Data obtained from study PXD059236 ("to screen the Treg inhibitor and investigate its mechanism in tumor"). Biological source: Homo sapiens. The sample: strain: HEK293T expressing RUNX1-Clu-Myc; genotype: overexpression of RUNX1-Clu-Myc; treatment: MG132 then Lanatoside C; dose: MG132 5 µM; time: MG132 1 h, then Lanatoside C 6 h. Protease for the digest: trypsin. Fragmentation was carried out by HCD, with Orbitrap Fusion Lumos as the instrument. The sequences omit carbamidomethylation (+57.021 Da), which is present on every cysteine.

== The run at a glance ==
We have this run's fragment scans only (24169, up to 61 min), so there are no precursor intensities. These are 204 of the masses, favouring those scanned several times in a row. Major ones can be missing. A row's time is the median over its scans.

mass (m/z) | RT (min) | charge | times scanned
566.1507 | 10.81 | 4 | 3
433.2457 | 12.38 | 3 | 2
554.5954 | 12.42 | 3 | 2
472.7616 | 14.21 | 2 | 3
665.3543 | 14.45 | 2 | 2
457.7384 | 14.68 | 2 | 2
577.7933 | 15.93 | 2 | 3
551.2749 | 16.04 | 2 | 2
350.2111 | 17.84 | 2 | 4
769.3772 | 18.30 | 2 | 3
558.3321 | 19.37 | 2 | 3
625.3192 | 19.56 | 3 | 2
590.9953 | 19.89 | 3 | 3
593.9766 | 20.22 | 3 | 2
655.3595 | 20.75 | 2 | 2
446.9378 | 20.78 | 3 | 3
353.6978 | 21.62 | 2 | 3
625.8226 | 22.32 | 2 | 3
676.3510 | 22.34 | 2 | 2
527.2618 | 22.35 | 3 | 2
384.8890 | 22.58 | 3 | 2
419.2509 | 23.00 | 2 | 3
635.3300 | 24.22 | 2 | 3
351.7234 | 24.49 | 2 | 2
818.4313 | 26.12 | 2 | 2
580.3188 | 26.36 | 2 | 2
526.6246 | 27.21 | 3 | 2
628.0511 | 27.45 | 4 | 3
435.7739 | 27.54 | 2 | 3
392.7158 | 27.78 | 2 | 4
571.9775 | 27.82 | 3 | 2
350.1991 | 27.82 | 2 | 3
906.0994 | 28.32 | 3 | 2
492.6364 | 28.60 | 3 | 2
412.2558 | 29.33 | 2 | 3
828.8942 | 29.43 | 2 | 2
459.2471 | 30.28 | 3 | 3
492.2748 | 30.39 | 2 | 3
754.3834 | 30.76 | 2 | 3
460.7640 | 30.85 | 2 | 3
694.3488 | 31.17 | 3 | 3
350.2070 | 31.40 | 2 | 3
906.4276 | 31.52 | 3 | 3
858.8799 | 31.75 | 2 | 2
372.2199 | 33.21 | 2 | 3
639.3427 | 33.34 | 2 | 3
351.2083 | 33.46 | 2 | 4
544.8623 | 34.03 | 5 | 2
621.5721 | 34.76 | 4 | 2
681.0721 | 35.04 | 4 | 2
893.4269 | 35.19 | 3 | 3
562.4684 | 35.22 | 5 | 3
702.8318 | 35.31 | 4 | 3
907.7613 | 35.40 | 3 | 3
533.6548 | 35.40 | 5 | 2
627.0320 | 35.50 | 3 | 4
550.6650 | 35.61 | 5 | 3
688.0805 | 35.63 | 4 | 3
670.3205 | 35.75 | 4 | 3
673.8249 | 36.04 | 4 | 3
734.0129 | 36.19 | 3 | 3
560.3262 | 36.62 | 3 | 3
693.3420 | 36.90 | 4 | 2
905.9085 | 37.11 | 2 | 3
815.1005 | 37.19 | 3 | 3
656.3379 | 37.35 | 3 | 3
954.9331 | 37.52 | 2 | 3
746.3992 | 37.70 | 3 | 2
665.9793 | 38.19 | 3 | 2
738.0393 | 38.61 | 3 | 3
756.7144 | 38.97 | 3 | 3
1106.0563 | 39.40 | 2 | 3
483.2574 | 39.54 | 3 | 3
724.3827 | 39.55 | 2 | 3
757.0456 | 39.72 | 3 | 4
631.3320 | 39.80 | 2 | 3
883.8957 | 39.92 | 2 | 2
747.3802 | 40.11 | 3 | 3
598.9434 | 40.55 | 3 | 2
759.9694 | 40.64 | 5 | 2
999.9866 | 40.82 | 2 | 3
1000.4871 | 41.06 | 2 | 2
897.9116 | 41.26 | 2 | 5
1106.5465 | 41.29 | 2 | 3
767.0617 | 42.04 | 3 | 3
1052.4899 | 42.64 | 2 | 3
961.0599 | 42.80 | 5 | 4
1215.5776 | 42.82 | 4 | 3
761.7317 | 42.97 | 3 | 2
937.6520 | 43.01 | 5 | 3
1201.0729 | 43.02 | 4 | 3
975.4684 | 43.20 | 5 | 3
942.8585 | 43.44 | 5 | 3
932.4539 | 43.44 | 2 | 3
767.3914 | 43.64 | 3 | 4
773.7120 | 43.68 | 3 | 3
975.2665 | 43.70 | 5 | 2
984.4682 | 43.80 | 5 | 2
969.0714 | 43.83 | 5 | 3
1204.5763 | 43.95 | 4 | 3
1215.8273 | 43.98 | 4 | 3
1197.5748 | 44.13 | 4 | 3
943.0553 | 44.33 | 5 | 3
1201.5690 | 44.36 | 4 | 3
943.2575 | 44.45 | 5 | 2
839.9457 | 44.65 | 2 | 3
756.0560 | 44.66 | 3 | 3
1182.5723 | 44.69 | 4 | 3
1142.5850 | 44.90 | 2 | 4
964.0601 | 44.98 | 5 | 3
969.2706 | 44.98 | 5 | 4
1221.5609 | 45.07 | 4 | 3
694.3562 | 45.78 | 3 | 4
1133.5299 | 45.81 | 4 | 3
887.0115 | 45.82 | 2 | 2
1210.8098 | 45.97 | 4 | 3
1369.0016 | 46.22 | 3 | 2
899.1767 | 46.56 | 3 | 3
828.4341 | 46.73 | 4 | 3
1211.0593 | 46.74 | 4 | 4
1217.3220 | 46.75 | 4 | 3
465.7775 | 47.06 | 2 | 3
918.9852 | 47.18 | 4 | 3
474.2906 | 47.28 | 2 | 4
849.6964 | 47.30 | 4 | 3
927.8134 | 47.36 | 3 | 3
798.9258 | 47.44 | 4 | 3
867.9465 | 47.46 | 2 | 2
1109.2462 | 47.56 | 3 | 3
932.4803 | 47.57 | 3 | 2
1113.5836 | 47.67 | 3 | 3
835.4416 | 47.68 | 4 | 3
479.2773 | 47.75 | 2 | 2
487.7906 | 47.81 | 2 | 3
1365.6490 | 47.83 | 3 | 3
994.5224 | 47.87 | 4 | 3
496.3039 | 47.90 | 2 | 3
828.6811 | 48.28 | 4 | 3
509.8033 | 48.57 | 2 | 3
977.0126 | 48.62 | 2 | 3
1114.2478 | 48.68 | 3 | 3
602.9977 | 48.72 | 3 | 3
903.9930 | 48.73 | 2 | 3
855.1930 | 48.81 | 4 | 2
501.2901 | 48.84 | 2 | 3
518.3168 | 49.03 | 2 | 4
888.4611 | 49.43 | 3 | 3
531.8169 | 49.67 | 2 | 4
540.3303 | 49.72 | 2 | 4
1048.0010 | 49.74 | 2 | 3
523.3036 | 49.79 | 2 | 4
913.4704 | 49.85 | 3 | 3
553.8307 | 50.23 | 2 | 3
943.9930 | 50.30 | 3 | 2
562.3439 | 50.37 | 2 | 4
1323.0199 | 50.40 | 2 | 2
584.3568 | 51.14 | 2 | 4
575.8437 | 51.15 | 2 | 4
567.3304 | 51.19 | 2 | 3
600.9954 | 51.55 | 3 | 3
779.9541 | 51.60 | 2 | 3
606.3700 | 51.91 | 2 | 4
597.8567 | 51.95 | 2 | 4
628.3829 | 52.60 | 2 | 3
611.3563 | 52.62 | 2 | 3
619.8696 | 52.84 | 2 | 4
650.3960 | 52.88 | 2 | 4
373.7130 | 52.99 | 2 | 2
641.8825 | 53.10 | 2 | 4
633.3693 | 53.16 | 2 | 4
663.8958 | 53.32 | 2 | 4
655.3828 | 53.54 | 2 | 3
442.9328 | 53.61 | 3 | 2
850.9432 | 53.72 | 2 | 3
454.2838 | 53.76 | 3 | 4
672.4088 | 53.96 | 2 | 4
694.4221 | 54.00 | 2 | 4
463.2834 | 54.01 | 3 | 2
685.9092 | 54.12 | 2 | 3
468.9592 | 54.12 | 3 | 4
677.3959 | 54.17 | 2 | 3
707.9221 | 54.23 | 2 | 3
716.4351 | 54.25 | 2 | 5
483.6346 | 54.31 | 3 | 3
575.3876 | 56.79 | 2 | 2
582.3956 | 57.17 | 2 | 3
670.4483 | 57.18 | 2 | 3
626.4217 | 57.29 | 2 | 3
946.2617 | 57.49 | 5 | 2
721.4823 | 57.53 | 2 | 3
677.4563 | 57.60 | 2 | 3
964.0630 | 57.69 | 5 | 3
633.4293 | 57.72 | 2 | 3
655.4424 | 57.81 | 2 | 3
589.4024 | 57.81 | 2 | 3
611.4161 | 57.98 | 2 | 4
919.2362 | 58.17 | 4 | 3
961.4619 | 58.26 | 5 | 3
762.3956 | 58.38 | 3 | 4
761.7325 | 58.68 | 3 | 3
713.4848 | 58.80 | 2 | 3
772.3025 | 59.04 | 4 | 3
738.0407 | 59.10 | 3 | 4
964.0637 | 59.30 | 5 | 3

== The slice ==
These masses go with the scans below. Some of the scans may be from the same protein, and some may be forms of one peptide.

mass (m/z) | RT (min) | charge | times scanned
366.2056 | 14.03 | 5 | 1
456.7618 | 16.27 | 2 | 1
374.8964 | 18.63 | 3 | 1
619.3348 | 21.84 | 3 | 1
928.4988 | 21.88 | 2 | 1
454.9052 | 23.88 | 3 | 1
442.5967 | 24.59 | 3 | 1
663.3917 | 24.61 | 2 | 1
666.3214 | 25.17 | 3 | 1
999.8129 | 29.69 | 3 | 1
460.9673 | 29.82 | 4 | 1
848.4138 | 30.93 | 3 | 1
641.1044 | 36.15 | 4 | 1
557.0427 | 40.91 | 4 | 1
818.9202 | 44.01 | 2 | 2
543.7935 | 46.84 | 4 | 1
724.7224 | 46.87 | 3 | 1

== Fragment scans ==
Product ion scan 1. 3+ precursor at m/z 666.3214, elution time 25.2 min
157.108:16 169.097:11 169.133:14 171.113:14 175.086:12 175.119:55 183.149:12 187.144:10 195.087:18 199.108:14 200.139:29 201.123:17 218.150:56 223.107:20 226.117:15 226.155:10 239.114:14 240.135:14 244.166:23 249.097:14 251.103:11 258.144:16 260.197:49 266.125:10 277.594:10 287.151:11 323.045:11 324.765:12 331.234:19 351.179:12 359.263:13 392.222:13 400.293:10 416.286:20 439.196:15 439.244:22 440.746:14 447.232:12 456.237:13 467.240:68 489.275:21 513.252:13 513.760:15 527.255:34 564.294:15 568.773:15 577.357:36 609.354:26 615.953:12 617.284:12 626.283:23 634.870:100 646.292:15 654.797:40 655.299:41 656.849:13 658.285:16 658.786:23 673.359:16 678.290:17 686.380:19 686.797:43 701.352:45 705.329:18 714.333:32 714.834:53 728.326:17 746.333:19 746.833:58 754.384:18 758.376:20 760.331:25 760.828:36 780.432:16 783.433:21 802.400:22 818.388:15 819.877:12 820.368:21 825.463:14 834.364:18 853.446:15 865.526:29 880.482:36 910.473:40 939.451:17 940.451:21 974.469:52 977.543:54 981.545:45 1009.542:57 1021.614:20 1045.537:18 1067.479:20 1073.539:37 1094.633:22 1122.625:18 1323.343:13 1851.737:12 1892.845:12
Peptide matches:
#1 RFYPHTHNM[+15.9949]DGFFIAK: very high
Source protein: 28S rRNA (cytosine(4447)-C(5))-methyltransferase (NOP2, P46087)
Annotation: 200.139: y2-H2O | 201.123: y2-NH3 | 218.150: y2 | 287.151: b2-NH3 | 331.234: y3 | 351.179: b5++ | 439.244: a3 | 467.240: b3 | 527.255: b8++ | 564.294: b4 | 658.285: b10++ | 658.786: b10++ M+1 | 673.359: a5 | 686.797: b11++ | 701.352: b5 | 760.331: b12++ | 760.828: b12++ M+1 | 802.400: b6 | 939.451: b7

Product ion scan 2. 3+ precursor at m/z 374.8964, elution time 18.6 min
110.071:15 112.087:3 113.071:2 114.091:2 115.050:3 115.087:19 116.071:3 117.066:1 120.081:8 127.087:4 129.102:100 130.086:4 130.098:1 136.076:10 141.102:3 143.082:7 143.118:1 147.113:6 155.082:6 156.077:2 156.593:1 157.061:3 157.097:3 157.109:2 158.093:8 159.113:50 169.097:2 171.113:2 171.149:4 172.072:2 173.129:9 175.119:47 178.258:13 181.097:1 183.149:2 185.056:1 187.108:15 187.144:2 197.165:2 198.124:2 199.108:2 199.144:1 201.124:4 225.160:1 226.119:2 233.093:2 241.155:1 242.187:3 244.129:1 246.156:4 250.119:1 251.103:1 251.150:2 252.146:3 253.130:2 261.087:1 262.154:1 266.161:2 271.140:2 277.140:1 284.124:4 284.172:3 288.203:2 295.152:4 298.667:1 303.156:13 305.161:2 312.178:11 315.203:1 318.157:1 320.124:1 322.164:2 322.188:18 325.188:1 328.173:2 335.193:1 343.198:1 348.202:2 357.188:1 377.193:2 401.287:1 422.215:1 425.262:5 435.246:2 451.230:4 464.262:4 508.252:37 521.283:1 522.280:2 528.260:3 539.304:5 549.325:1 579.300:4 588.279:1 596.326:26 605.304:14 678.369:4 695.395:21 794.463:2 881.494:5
Peptide matches:
#1 LKSVVGNLHR: very high
Source protein: 28S rRNA (cytosine(4447)-C(5))-methyltransferase (NOP2, P46087)
Annotation: 110.071: imm. H | 112.087: imm. R-NH3 | 156.593: y2++ | 157.109: y1-H2O | 158.093: y1-NH3 | 175.119: y1 | 225.160: b2-NH3 | 242.187: b2 | 271.140: int(VGN) | 295.152: y2-NH3 | 298.667: y5++ | 312.178: y2 | 315.203: int(KSV) | 343.198: int(SVVG) | 348.202: y6++ | 422.215: int(GNLH) | 425.262: y3 | 522.280: y4-NH3 | 539.304: y4 | 579.300: y5-NH3 | 596.326: y5 | 678.369: y6-NH3 | 695.395: y6 | 794.463: y7 | 881.494: y8

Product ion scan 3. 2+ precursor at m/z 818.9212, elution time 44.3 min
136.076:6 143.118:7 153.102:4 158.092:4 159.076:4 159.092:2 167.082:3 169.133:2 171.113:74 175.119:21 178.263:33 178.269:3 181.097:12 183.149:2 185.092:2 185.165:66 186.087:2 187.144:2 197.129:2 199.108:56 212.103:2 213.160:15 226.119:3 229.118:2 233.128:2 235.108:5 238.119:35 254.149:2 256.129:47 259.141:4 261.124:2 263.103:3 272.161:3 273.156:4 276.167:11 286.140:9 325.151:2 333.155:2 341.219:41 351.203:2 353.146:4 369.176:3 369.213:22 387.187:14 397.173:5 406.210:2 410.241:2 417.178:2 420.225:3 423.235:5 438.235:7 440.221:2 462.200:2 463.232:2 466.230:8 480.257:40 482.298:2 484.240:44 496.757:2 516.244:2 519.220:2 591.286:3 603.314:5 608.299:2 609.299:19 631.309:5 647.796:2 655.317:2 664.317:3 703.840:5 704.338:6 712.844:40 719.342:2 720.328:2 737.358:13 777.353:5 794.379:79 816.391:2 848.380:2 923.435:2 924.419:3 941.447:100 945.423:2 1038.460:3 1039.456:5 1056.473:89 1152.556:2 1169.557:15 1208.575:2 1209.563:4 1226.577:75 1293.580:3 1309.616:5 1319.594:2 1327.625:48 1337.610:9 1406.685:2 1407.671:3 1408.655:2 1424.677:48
Peptide matches:
#1 LVPTGLDFGQEGFTR: very high
Source protein: 28S rRNA (cytosine(4447)-C(5))-methyltransferase (NOP2, P46087)
Annotation: 143.118: int(GL-CO) | 158.092: y1-NH3 | 159.076: int(TG) | 169.133: int(VP-CO) | 171.113: int(GL) | 175.119: y1 | 181.097: int(PT-H2O) | 185.165: a2 | 186.087: int(GQ) | 197.129: int(VP) | 199.108: int(PT) | 213.160: b2 | 229.118: int(LD) | 235.108: int(DF-CO) | 238.119: int(PTG-H2O) | 254.149: int(TGL-H2O) | 256.129: int(PTG) | 259.141: y2-NH3 | 263.103: int(DF) | 272.161: int(TGL) | 276.167: y2 | 286.140: int(GLD) | 333.155: int(FGQ) | 369.213: int(PTGL) | 387.187: int(TGLD) | 406.210: y3-NH3 | 423.235: y3 | 462.200: int(FGQE) | 463.232: y4-NH3 | 480.257: y4 | 484.240: int(PTGLD) | 591.286: y5-H2O | 609.299: y5 | 631.309: int(PTGLDF) | 655.317: y12-H2O++ | 664.317: y12++ | 703.840: y13-H2O++ | 704.338: y13-H2O++ M+1 | 712.844: y13++ | 719.342: y6-H2O | 720.328: y6-NH3 | 737.358: y6 | 777.353: y7-NH3 | 794.379: y7 | 923.435: y8-H2O | 924.419: y8-NH3 | 941.447: y8 | 1038.460: y9-H2O | 1039.456: y9-NH3 | 1056.473: y9 | 1169.557: y10 | 1208.575: y11-H2O | 1209.563: y11-NH3 | 1226.577: y11 | 1309.616: y12-H2O | 1327.625: y12 | 1424.677: y13

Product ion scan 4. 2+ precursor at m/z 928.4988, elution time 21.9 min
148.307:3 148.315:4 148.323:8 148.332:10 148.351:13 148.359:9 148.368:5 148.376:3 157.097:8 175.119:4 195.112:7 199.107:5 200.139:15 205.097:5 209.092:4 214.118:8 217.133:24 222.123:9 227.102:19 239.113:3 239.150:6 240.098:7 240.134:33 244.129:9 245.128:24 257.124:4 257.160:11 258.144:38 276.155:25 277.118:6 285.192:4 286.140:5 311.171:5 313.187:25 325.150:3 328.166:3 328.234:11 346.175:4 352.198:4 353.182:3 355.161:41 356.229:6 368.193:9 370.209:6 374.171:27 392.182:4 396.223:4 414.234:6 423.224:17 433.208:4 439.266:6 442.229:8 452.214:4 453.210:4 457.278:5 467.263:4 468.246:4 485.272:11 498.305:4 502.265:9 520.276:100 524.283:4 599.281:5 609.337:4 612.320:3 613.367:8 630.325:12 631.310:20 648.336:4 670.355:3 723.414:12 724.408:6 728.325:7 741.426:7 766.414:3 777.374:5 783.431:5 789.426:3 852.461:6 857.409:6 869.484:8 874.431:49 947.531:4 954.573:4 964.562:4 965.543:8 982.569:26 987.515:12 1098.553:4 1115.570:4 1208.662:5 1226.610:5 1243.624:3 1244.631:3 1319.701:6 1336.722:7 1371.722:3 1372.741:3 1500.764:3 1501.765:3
Peptide matches:
#1 AKGVEKQQLPEQPFEK: very high
Source protein: 28S rRNA (cytosine(4447)-C(5))-methyltransferase (NOP2, P46087)
Annotation: 157.097: int(GV) | 199.107: int(PE-CO) | 200.139: b2 | 209.092: int(PE-H2O) | 217.133: int(PF-CO) | 227.102: int(PE) | 239.150: b3-H2O | 240.134: b3-NH3 | 245.128: int(PF) | 257.124: int(QQ) | 257.160: b3 | 258.144: y2-H2O | 276.155: y2 | 277.118: int(FE) | 285.192: int(KGV) | 286.140: int(GVE) | 328.234: a4 | 355.161: int(PEQ) | 356.229: b4 | 370.209: int(QQL) | 374.171: int(PFE) | 414.234: int(KGVE) | 423.224: y3 | 452.214: int(PEQP) | 457.278: a5 | 467.263: b5-H2O | 468.246: b5-NH3 | 485.272: b5 | 498.305: int(KQQL) | 502.265: y4-H2O | 520.276: y4 | 599.281: int(PEQPF) | 613.367: b6 | 630.325: y5-H2O | 631.310: y5-NH3 | 648.336: y5 | 723.414: b7-H2O | 728.325: int(PEQPFE) | 741.426: b7 | 777.374: y6 | 852.461: b8-NH3 | 857.409: y7-NH3 | 869.484: b8 | 874.431: y7 | 954.573: a9 | 964.562: b9-H2O | 965.543: b9-NH3 | 982.569: b9 | 987.515: y8 | 1098.553: y9-NH3 | 1115.570: y9 | 1208.662: b11 | 1226.610: y10-NH3 | 1243.624: y10 | 1244.631: y10 M+1 | 1319.701: b12-NH3 | 1336.722: b12 | 1371.722: y11 | 1500.764: y12 | 1501.765: y12 M+1

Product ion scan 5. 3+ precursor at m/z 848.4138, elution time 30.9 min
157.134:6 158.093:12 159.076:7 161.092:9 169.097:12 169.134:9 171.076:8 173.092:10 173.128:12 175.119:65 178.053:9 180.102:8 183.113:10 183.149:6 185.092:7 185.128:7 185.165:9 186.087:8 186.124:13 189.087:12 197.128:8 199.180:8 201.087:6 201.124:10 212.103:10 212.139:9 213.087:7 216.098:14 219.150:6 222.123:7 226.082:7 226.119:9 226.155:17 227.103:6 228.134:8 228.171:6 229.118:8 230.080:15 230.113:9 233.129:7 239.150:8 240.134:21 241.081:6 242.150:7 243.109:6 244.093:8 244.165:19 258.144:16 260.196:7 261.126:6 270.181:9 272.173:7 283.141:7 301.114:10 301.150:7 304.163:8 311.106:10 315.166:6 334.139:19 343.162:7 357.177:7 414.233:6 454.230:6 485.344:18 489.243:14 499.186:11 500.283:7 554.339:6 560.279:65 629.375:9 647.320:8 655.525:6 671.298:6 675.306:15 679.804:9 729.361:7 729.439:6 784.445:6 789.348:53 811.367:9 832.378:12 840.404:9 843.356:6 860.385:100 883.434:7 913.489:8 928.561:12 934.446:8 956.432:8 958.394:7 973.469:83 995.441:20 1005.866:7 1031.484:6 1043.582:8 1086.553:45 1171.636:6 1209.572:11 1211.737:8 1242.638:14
Peptide matches:
#1 TSYM[+15.9949]AQLM[+15.9949]KNTGVILANDANAER: very high
Source protein: 28S rRNA (cytosine(4447)-C(5))-methyltransferase (NOP2, P46087)
Annotation: 157.134: int(LA-CO) | 158.093: y1-NH3 | 159.076: int(TG) | 161.092: a2 | 171.076: b2-H2O | 173.092: int(AE-CO) | 175.119: y1 | 185.128: int(LA) | 186.087: int(AN) | 189.087: b2 | 201.087: int(AE) | 216.098: int(NT) | 240.134: int(TGV-H2O) | 242.150: int(QL) | 258.144: int(TGV) | 261.126: int(LM[+15.9949]) | 270.181: int(GVI) | 301.114: int(AND) | 304.163: y2 | 311.106: int(YM[+15.9949]) | 334.139: b3-H2O | 489.243: y4 | 499.186: b4 | 560.279: y5 | 671.298: b12-NH3++ | 675.306: y6 | 679.804: b12++ | 789.348: y7 | 811.367: b7 | 843.356: y8-NH3 | 860.385: y8 | 958.394: b8 | 973.469: y9 | 1086.553: y10 | 1242.638: y12

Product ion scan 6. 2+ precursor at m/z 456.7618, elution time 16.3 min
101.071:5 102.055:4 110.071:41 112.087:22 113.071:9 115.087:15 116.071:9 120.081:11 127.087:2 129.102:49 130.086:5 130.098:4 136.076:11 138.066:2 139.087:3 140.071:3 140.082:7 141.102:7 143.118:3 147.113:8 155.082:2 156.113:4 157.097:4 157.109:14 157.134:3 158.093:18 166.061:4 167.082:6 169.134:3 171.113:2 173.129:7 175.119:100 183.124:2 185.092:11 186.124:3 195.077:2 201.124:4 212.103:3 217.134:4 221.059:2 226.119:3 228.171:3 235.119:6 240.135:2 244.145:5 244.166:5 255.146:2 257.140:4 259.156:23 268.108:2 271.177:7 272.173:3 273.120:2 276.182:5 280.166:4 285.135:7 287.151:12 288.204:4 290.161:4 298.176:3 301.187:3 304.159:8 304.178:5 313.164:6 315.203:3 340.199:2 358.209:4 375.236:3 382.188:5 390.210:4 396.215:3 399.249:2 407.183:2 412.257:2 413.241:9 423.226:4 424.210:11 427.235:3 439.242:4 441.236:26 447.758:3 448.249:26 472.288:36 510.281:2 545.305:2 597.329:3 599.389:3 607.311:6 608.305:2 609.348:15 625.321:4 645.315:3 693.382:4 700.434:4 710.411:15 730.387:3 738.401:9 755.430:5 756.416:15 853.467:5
Peptide matches:
#1 RFHPSLR: very high
Source protein: 28S rRNA (cytosine(4447)-C(5))-methyltransferase (NOP2, P46087)
Annotation: 110.071: imm. H | 112.087: imm. R-NH3 | 120.081: imm. F | 157.097: int(PS-CO) | 157.109: y1-H2O | 158.093: y1-NH3 | 167.082: int(PS-H2O) | 173.129: int(SL-CO) | 175.119: y1 | 185.092: int(PS) | 201.124: int(SL) | 235.119: int(HP) | 257.140: int(FH-CO) | 271.177: y2-NH3 | 276.182: a2 | 280.166: int(PSL-H2O) | 285.135: int(FH) | 287.151: b2-NH3 | 288.204: y2 | 298.176: int(PSL) | 304.159: b5-H2O++ | 304.178: b2 | 313.164: b5++ | 358.209: y3-NH3 | 375.236: y3 | 382.188: int(FHP) | 413.241: a3 | 423.226: b3-H2O | 424.210: b3-NH3 | 441.236: b3 | 447.758: precursor-H2O++ | 448.249: precursor-NH3++ | 472.288: y4 | 597.329: a5 | 607.311: b5-H2O | 609.348: y5 | 625.321: b5 | 710.411: a6 | 738.401: b6 | 756.416: y6

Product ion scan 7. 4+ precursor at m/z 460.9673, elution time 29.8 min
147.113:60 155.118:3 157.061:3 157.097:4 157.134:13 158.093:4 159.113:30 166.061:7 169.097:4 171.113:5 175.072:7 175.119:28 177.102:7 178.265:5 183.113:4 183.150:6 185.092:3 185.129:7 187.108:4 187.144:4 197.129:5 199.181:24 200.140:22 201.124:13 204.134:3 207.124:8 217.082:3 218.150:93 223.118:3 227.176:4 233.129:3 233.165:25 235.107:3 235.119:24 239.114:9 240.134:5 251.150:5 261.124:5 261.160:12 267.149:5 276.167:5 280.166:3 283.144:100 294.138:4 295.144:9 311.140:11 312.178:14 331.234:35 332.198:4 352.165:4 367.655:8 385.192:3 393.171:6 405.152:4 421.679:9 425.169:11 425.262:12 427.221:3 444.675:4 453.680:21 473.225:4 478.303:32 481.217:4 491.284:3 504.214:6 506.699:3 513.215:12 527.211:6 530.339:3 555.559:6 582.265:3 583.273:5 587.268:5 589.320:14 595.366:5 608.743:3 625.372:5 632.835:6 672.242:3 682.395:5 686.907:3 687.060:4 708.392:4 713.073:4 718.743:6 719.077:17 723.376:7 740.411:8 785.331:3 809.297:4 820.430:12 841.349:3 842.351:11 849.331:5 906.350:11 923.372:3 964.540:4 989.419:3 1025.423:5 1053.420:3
Relative to scan 1, the neutral mass is about 156.10 Da lighter. Shared peaks include that scan's y2 and y3. Moved by the same mass, divided by the ion's charge: scan 1's b3 to 311.140 (b2 here), b11++ to 608.743 (b10++ here).
Peptide matches:
#1 FYPHTHNM[+15.9949]DGFFIAK: very high
Source protein: 28S rRNA (cytosine(4447)-C(5))-methyltransferase (NOP2, P46087)
Annotation: 147.113: y1 | 200.140: y2-H2O | 201.124: y2-NH3 | 218.150: y2 | 283.144: a2 | 311.140: b2 | 331.234: y3 | 332.198: int(FIA) | 352.165: int(GFF) | 473.225: int(PHTH) | 478.303: y4 | 504.214: b12+++ | 587.268: int(PHTHN) | 608.743: b10++ | 625.372: y5 | 682.395: y6

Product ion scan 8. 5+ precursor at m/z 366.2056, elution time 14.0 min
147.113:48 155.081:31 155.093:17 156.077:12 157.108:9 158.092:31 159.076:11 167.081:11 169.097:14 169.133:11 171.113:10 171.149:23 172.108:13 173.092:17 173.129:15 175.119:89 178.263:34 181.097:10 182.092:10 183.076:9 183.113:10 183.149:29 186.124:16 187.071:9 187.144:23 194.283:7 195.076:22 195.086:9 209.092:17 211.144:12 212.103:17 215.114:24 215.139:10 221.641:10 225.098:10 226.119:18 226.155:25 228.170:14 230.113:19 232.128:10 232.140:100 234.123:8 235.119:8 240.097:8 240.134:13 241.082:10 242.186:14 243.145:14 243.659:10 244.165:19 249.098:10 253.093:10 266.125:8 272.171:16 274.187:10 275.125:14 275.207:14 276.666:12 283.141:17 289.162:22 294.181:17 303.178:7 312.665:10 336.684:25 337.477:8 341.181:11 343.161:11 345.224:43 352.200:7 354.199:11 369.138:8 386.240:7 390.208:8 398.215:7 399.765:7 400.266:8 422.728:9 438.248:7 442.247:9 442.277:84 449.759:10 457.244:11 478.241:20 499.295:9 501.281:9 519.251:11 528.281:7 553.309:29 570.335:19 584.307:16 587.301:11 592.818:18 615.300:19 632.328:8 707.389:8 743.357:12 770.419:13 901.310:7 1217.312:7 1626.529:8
Peptide matches:
#1 TQATLKPKDHHQPLGR: very high
Source protein: 28S rRNA (cytosine(4447)-C(5))-methyltransferase (NOP2, P46087)
Annotation: 157.108: y1-H2O | 158.092: y1-NH3 | 175.119: y1 | 212.103: b2-H2O | 215.114: y2-NH3 | 221.641: y4++ | 230.113: b2 | 232.140: y2 | 283.141: b3-H2O | 341.181: int(PKD) | 345.224: y3 | 354.199: y6++ | 422.728: y7++ | 438.248: y11+++ | 442.277: y4 | 478.241: int(PKDH) | 553.309: y5-NH3 | 570.335: y5 | 584.307: y10-NH3++ | 592.818: y10++ | 615.300: int(PKDHH) | 707.389: y6 | 743.357: int(PKDHHQ)

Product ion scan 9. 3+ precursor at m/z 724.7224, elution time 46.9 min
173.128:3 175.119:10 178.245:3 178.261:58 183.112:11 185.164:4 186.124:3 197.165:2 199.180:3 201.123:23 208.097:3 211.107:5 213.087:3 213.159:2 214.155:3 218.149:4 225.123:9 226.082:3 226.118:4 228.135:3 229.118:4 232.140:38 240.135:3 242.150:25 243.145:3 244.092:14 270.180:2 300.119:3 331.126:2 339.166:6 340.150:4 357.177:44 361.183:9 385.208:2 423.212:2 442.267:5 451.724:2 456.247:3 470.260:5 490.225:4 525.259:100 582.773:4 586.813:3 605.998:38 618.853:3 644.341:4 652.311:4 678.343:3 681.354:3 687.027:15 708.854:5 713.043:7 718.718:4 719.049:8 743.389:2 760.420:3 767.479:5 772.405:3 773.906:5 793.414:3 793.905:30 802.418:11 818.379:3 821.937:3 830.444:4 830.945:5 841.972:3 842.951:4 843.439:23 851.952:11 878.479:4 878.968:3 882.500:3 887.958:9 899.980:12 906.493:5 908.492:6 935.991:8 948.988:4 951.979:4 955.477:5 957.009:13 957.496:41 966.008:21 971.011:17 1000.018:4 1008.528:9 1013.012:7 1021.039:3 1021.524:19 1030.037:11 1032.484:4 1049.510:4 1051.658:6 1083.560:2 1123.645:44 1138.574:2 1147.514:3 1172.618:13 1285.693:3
Peptide matches:
#1 IQDIVGILRDFGAQREEGR: very high
Source protein: 28S rRNA (cytosine(4447)-C(5))-methyltransferase (NOP2, P46087)
Annotation: 175.119: y1 | 185.164: int(IV-CO) | 201.123: int(DI-CO) | 213.159: int(IV) | 214.155: a2 | 225.123: b2-NH3 | 229.118: int(DI) | 232.140: y2 | 242.150: b2 | 244.092: int(QD) | 270.180: int(IVG) | 339.166: b3-H2O | 340.150: b3-NH3 | 357.177: b3 | 361.183: y3 | 385.208: int(DIVG) | 423.212: y7++ | 442.267: a4 | 451.724: y8++ | 456.247: int(QDIV) | 470.260: b4 | 490.225: y4 | 525.259: y9++ | 582.773: y10++ | 605.998: y16+++ | 644.341: y17+++ | 652.311: y11-NH3++ | 687.027: y18+++ | 708.854: y12-NH3++ | 718.718: precursor-H2O+++ | 719.049: precursor-NH3+++ | 773.906: y13++ | 793.414: y14-H2O++ | 793.905: y14-NH3++ | 802.418: y14++ | 841.972: b15++ | 842.951: y15-H2O++ | 843.439: y15-NH3++ | 851.952: y15++ | 899.980: y16-NH3++ | 906.493: b16++ | 908.492: y16++ | 957.009: y17-H2O++ | 957.496: y17-NH3++ | 966.008: y17++ | 971.011: b17++ | 1021.039: y18-H2O++ | 1021.524: y18-NH3++ | 1030.037: y18++ | 1032.484: y9-NH3 | 1049.510: y9 | 1123.645: b10 | 1147.514: y10-NH3

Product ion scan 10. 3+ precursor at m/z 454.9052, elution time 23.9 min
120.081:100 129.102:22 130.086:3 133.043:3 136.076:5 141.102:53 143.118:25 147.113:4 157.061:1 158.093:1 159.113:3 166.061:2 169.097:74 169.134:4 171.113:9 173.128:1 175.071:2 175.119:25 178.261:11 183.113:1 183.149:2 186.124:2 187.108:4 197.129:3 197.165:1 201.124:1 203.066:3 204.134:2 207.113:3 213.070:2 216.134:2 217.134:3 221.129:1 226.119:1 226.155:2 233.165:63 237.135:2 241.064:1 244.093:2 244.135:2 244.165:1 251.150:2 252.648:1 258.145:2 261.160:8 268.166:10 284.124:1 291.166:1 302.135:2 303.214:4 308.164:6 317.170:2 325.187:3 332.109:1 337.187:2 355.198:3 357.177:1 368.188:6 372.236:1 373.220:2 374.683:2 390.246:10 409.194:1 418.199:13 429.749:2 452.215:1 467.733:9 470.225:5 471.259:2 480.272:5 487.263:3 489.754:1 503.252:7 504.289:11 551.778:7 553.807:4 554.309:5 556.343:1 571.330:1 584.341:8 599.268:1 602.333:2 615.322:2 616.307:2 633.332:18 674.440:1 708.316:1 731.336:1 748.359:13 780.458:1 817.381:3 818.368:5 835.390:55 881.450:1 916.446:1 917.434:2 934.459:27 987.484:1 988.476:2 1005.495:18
Peptide matches:
#1 FLPAVSDENSKR: very high
Source protein: 28S rRNA (cytosine(4447)-C(5))-methyltransferase (NOP2, P46087)
Annotation: 120.081: imm. F | 141.102: int(PA-CO) | 143.118: int(AV-CO) | 158.093: y1-NH3 | 159.113: int(VS-CO) | 169.097: int(PA) | 171.113: int(AV) | 175.071: int(SD-CO) | 175.119: y1 | 187.108: int(VS) | 203.066: int(SD) | 216.134: int(SK) | 233.165: a2 | 244.093: int(EN) | 244.135: y4-NH3++ | 252.648: y4++ | 258.145: int(AVS) | 261.160: b2 | 268.166: int(PAV) | 284.124: int(VSD-H2O) | 302.135: int(VSD) | 303.214: y2 | 308.164: y5-H2O++ | 317.170: y5++ | 332.109: int(SDE) | 355.198: int(PAVS) | 368.188: y10+++ | 372.236: y3-H2O | 373.220: y3-NH3 | 374.683: y6++ | 390.246: y3 | 409.194: y7-H2O++ | 418.199: y7++ | 467.733: y8++ | 470.225: int(PAVSD) | 487.263: y4-NH3 | 503.252: y9++ | 504.289: y4 | 551.778: y10++ | 599.268: int(PAVSDE) | 615.322: y5-H2O | 616.307: y5-NH3 | 633.332: y5 | 731.336: y6-NH3 | 748.359: y6 | 817.381: y7-H2O | 818.368: y7-NH3 | 835.390: y7 | 916.446: y8-H2O | 917.434: y8-NH3 | 934.459: y8 | 987.484: y9-H2O | 988.476: y9-NH3 | 1005.495: y9

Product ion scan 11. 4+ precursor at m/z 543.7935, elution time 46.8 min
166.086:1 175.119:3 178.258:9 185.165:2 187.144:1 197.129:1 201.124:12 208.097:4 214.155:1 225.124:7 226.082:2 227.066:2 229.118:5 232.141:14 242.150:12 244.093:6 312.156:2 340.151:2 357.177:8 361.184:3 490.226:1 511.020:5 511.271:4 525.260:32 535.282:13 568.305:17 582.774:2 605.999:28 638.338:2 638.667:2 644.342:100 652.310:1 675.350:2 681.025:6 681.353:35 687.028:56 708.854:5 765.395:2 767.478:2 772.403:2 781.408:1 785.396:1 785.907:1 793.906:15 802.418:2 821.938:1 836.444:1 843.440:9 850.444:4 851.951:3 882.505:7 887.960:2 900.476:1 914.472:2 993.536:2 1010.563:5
Same neutral mass as scan 9, at another charge and at about the same time. The peaks in common include scan 9's y4, y9++, y10++, y14++, y15++, y16+++, y17+++ and y18+++.
Peptide matches:
#1 IQDIVGILRDFGAQREEGR: very high
Source protein: 28S rRNA (cytosine(4447)-C(5))-methyltransferase (NOP2, P46087)
Annotation: 175.119: y1 | 201.124: int(DI-CO) | 214.155: a2 | 225.124: b2-NH3 | 229.118: int(DI) | 232.141: y2 | 242.150: b2 | 244.093: int(QD) | 340.151: b3-NH3 | 357.177: b3 | 361.184: y3 | 490.226: y4 | 525.260: y9++ | 535.282: y14+++ | 568.305: y15+++ | 582.774: y10++ | 605.999: y16+++ | 644.342: y17+++ | 652.310: y11-NH3++ | 687.028: y18+++ | 708.854: y12-NH3++ | 765.395: y13-NH3++ | 793.906: y14-NH3++ | 802.418: y14++ | 843.440: y15-NH3++ | 851.951: y15++

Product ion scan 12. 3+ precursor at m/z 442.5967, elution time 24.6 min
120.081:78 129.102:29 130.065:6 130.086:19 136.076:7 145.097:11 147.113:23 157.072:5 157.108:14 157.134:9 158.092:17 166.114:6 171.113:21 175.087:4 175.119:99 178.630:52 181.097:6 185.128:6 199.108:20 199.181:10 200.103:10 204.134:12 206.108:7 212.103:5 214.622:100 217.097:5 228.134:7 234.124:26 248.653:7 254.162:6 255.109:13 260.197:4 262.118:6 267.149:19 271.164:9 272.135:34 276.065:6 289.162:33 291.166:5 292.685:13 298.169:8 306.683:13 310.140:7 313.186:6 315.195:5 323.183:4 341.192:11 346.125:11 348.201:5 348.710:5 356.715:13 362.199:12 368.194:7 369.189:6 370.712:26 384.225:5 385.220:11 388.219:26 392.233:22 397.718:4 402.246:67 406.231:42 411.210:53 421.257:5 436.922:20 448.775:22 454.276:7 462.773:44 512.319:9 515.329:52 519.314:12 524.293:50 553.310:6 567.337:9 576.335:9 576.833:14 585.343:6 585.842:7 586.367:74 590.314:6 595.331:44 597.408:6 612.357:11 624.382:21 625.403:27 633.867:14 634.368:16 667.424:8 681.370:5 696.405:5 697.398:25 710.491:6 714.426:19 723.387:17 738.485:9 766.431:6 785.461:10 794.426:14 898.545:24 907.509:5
Peptide matches:
#1 RRDLAQALINR: very high
Source protein: 28S rRNA (cytosine(4447)-C(5))-methyltransferase (NOP2, P46087)
Annotation: 157.108: b2++ | 157.134: int(LA-CO) | 158.092: y1-NH3 | 175.119: y1 | 185.128: int(LA) | 200.103: int(AQ) | 206.108: b3-NH3++ | 214.622: b3++ | 228.134: int(IN) | 271.164: b4++ | 272.135: y2-NH3 | 289.162: y2 | 298.169: b5-NH3++ | 306.683: b5++ | 313.186: int(LAQ) | 362.199: b6-NH3++ | 370.712: b6++ | 384.225: int(LAQA) | 385.220: y3-NH3 | 397.718: b7-NH3++ | 402.246: y3 | 406.231: b7++ | 411.210: b3-NH3 | 436.922: precursor-NH3+++ | 462.773: b8++ | 515.329: y4 | 519.314: b9++ | 524.293: b4-NH3 | 576.335: b10++ | 576.833: y10-NH3++ | 585.343: y10++ | 585.842: y10++ M+1 | 586.367: y5 | 595.331: b5-NH3 | 612.357: b5 | 697.398: y6-NH3 | 714.426: y6 | 723.387: b6-NH3 | 785.461: y7 | 794.426: b7-NH3 | 898.545: y8 | 907.509: b8-NH3

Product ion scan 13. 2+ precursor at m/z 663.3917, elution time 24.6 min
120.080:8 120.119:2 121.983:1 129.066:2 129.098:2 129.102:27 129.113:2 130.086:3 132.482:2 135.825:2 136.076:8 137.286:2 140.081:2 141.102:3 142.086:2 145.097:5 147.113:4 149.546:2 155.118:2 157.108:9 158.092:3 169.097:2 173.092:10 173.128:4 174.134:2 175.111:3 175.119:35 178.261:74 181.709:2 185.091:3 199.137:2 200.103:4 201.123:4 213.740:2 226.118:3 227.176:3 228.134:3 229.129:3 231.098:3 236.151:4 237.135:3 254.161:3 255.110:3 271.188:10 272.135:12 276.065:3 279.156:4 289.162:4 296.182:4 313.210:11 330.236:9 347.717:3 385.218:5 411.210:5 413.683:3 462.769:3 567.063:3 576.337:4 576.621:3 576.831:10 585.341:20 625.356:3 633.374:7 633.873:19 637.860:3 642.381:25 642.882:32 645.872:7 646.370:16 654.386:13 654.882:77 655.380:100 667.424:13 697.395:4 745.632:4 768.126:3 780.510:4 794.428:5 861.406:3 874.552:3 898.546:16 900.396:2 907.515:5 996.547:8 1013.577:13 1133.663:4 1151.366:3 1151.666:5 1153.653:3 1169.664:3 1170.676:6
The same neutral mass as scan 12, in a different charge state and at about the same time. The peaks in common include that scan's b8++, b10++, y1, y2, y8 and y10++.
Peptide matches:
#1 RRDLAQALINR: very high
Source protein: 28S rRNA (cytosine(4447)-C(5))-methyltransferase (NOP2, P46087)
Annotation: 129.113: a1 | 157.108: y1-H2O | 158.092: y1-NH3 | 175.119: y1 | 272.135: y2-NH3 | 289.162: y2 | 296.182: b2-NH3 | 313.210: b2 | 385.218: y3-NH3 | 411.210: b3-NH3 | 462.769: b8++ | 576.337: b10++ | 576.831: y10-NH3++ | 585.341: y10++ | 654.386: precursor-H2O++ | 654.882: precursor-NH3++ | 655.380: precursor-NH3++ M+1 | 697.395: y6-NH3 | 794.428: b7-NH3 | 898.546: y8 | 907.515: b8-NH3 | 996.547: y9-NH3 | 1013.577: y9 | 1133.663: b10-H2O | 1151.666: b10 | 1169.664: y10

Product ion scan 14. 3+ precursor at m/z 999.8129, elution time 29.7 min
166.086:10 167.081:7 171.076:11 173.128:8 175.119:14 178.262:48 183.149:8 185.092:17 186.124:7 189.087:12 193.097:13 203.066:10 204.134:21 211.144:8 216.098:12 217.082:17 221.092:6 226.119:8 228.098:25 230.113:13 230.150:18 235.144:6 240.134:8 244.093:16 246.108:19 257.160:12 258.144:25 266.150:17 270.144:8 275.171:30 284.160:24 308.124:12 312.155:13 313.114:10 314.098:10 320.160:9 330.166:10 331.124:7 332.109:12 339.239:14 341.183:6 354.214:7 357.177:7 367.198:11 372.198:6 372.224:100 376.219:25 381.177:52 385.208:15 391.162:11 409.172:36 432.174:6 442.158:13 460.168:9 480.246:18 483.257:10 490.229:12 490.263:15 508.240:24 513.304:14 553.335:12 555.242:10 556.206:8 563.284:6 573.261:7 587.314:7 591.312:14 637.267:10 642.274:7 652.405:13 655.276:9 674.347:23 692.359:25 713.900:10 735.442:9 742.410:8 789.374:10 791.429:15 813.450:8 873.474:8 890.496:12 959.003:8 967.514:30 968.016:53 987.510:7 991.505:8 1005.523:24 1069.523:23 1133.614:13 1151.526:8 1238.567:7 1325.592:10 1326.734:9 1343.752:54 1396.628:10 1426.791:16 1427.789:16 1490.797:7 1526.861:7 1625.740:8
Peptide matches:
#1 GADSELSTVPSVTKTQASSSFQDSSQPAGK: very high
Source protein: 28S rRNA (cytosine(4447)-C(5))-methyltransferase (NOP2, P46087)
Annotation: 186.124: y2-H2O | 204.134: y2 | 216.098: a3 | 226.119: int(PAG) | 228.098: int(ASS-H2O) | 244.093: b3 | 246.108: int(ASS) | 257.160: y3-H2O | 258.144: y3-NH3 | 266.150: int(VPS-H2O) | 275.171: y3 | 284.160: int(VPS) | 312.155: int(SEL-H2O) | 313.114: b4-H2O | 314.098: int(DSE-H2O) | 330.166: int(SEL) | 331.124: b4 | 332.109: int(DSE) | 354.214: y4-H2O | 372.224: y4 | 385.208: int(STVP) | 391.162: int(FQD) | 409.172: int(SSSF) | 432.174: a5 | 442.158: b5-H2O | 460.168: b5 | 483.257: y5-NH3 | 513.304: int(PSVTK) | 555.242: b6-H2O | 587.314: y6 | 642.274: b7-H2O | 674.347: y7 | 789.374: y8 | 1069.523: y21++ | 1151.526: y11 | 1238.567: y12 | 1325.592: y13 | 1396.628: y14 | 1625.740: y16

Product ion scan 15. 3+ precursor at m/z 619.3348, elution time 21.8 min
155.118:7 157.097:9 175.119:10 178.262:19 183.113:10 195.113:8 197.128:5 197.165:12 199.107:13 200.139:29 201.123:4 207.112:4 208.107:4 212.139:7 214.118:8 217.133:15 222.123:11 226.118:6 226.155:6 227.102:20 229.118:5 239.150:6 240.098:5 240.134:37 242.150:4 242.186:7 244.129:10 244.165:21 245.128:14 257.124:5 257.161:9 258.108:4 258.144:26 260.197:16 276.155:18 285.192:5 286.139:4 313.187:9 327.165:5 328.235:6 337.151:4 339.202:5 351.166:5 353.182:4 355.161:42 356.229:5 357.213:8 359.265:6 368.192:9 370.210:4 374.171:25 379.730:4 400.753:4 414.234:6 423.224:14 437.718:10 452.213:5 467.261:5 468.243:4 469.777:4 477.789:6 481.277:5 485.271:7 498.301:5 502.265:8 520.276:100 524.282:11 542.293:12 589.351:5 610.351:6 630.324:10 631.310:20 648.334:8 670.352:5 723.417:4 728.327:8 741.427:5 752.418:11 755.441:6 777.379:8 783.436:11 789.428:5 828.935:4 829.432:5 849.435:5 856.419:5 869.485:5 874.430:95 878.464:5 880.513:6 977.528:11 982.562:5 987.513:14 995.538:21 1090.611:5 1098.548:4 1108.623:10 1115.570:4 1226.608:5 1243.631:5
Same neutral mass as scan 4, in a different charge state and at about the same time. Shared peaks include that scan's y3, y4, y5, y6, y7, y8, y9 and y10.
Peptide matches:
#1 AKGVEKQQLPEQPFEK: very high
Source protein: 28S rRNA (cytosine(4447)-C(5))-methyltransferase (NOP2, P46087)
Annotation: 157.097: int(GV) | 183.113: b2-NH3 | 199.107: int(PE-CO) | 200.139: b2 | 201.123: int(VE-CO) | 217.133: int(PF-CO) | 226.118: int(QP) | 227.102: int(PE) | 229.118: int(VE) | 239.150: b3-H2O | 240.098: int(EQ-H2O) | 240.134: b3-NH3 | 242.150: int(QL) | 245.128: int(PF) | 257.124: int(QQ) | 257.161: b3 | 258.108: int(EQ) | 258.144: y2-H2O | 276.155: y2 | 285.192: int(KGV) | 286.139: int(GVE) | 328.235: a4 | 337.151: int(PEQ-H2O) | 339.202: b4-NH3 | 355.161: int(PEQ) | 356.229: b4 | 370.210: int(QQL) | 374.171: int(PFE) | 414.234: int(KGVE) | 423.224: y3 | 437.718: y7++ | 452.213: int(PEQP) | 467.261: b5-H2O | 468.243: b5-NH3 | 485.271: b5 | 498.301: int(KQQL) | 502.265: y4-H2O | 520.276: y4 | 630.324: y5-H2O | 631.310: y5-NH3 | 648.334: y5 | 723.417: b7-H2O | 728.327: int(PEQPFE) | 741.427: b7 | 777.379: y6 | 828.935: y14++ | 829.432: y14++ M+1 | 856.419: y7-H2O | 869.485: b8 | 874.430: y7 | 982.562: b9 | 987.513: y8 | 1098.548: y9-NH3 | 1115.570: y9 | 1226.608: y10-NH3 | 1243.631: y10
Probable co-eluting peptide: KIDKYTEVLK [z=2] - 242.186: b2 | 260.197: y2 | 357.213: b3 | 359.265: y3 | 589.351: y5 | 752.418: y6 | 878.464: b7 | 880.513: y7 | 977.528: b8 | 995.538: y8 | 1090.611: b9 | 1108.623: y9

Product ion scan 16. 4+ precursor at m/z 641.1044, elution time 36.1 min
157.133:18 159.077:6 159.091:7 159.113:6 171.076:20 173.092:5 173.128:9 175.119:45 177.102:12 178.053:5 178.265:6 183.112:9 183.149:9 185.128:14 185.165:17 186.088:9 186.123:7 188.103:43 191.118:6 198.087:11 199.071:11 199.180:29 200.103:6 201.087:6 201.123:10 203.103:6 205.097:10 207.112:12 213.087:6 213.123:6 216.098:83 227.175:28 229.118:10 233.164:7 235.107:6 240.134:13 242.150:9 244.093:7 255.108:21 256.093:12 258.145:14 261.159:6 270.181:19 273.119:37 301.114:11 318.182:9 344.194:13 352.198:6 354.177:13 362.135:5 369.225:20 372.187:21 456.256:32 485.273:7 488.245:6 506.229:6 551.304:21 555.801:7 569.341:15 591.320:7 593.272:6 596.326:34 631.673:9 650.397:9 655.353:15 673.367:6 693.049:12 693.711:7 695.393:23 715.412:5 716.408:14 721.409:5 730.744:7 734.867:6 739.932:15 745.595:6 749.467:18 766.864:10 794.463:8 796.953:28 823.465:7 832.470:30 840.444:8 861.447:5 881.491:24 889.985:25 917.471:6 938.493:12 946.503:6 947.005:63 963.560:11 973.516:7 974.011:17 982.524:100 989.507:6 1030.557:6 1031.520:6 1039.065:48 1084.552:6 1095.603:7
Against scan 2, the neutral mass is about 1438.72 Da heavier. The peaks in common include that scan's y1, y5, y6, y7 and y8.
Peptide matches:
#1 NTGVILANDANAERLKSVVGNLHR: very high
Source protein: 28S rRNA (cytosine(4447)-C(5))-methyltransferase (NOP2, P46087)
Annotation: 157.133: int(LA-CO) | 159.077: int(TG) | 173.092: int(AE-CO) | 175.119: y1 | 185.128: int(LA) | 186.088: int(AN) | 188.103: a2 | 198.087: b2-H2O | 199.071: b2-NH3 | 199.180: int(IL-CO) | 201.087: int(AE) | 216.098: b2 | 227.175: int(IL) | 240.134: int(TGV-H2O) | 255.108: b3-H2O | 256.093: b3-NH3 | 258.145: int(TGV) | 270.181: int(GVI) | 273.119: b3 | 301.114: int(AND) | 344.194: a4 | 354.177: b4-H2O | 372.187: b4 | 485.273: b5 | 596.326: y5 | 631.673: y17+++ | 655.353: y18+++ | 693.049: y19+++ | 695.393: y6 | 730.744: y20+++ | 739.932: y13++ | 794.463: y7 | 796.953: y14++ | 823.465: y15-H2O++ | 832.470: y15++ | 881.491: y8 | 889.985: y16++ | 938.493: y17-NH3++ | 947.005: y17++ | 973.516: y18-H2O++ | 974.011: y18-NH3++ | 982.524: y18++ | 1030.557: y19-NH3++ | 1039.065: y19++ | 1095.603: y20++

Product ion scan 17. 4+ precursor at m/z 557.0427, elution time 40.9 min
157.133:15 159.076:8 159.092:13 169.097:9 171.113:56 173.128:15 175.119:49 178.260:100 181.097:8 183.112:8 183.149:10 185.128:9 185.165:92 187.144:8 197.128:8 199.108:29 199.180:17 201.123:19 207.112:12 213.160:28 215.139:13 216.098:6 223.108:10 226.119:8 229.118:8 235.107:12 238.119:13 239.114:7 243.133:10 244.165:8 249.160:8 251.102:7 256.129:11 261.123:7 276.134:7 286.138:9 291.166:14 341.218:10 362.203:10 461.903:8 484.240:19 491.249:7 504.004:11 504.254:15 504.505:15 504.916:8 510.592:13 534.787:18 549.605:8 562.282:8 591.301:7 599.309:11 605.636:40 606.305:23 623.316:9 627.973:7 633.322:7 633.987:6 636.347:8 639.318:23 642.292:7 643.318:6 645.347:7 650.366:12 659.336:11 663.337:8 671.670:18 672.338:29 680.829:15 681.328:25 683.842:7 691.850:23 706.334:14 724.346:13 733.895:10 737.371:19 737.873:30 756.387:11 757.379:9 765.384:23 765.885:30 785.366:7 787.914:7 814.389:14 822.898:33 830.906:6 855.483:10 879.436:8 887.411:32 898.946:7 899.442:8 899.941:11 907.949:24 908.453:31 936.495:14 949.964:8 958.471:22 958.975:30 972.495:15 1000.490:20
Relative to scan 3, the neutral mass is about 588.31 Da heavier. Shared peaks include scan 3's b2 and y1. Shifted by that mass, divided by the ion's charge: that scan's y12++ to 958.471 (y16++ here).
Peptide matches:
#1 LVPTGLDFGQEGFTRFRER: very high
Source protein: 28S rRNA (cytosine(4447)-C(5))-methyltransferase (NOP2, P46087)
Annotation: 175.119: y1 | 185.165: a2 | 213.160: b2 | 238.119: int(PTG-H2O) | 256.129: int(PTG) | 286.138: int(GLD) | 484.240: int(PTGLD) | 504.004: y17++++ | 504.254: y17++++ M+1 | 504.505: y17++++ M+2 | 510.592: y12+++ | 534.787: y8++ | 599.309: y9++ | 605.636: y15+++ | 639.318: y16+++ | 663.337: y10++ | 671.670: y17+++ | 691.850: y11++ | 765.384: y12++ | 765.885: y12++ M+1 | 814.389: y13-NH3++ | 822.898: y13++ | 879.436: y14++ | 898.946: y15-H2O++ | 899.442: y15-NH3++ | 899.941: y15-NH3++ M+1 | 907.949: y15++ | 908.453: y15++ M+1 | 949.964: y16-NH3++ | 958.471: y16++ | 958.975: y16++ M+1

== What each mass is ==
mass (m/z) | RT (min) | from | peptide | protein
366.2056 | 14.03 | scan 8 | TQATLKPKDHHQPLGR | NOP2
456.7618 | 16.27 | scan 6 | RFHPSLR | NOP2
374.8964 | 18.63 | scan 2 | LKSVVGNLHR | NOP2
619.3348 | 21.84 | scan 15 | AKGVEKQQLPEQPFEK | NOP2
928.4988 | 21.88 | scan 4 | AKGVEKQQLPEQPFEK | NOP2
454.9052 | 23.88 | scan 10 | FLPAVSDENSKR | NOP2
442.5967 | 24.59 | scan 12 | RRDLAQALINR | NOP2
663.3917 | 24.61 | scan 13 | RRDLAQALINR | NOP2
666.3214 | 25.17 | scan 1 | RFYPHTHNM[+15.9949]DGFFIAK | NOP2
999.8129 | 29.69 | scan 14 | GADSELSTVPSVTKTQASSSFQDSSQPAGK | NOP2
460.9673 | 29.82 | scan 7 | FYPHTHNM[+15.9949]DGFFIAK | NOP2
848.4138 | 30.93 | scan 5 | TSYM[+15.9949]AQLM[+15.9949]KNTGVILANDANAER | NOP2
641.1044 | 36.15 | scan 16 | NTGVILANDANAERLKSVVGNLHR | NOP2
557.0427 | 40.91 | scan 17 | LVPTGLDFGQEGFTRFRER | NOP2
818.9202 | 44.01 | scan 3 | LVPTGLDFGQEGFTR | NOP2
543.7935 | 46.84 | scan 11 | IQDIVGILRDFGAQREEGR | NOP2
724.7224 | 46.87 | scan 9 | IQDIVGILRDFGAQREEGR | NOP2

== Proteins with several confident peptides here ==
- Scans 1, 2, 3, 4, 5, 6, 7, 8, 9, 10, 11, 12, 13, 14, 15, 16 and 17: 14 peptides of 28S rRNA (cytosine(4447)-C(5))-methyltransferase (NOP2, P46087). These scans cover residues 31-42, 243-261, 321-331, 399-431, 539-564, 568-583, 656-685 and 736-767 of its 812 residues.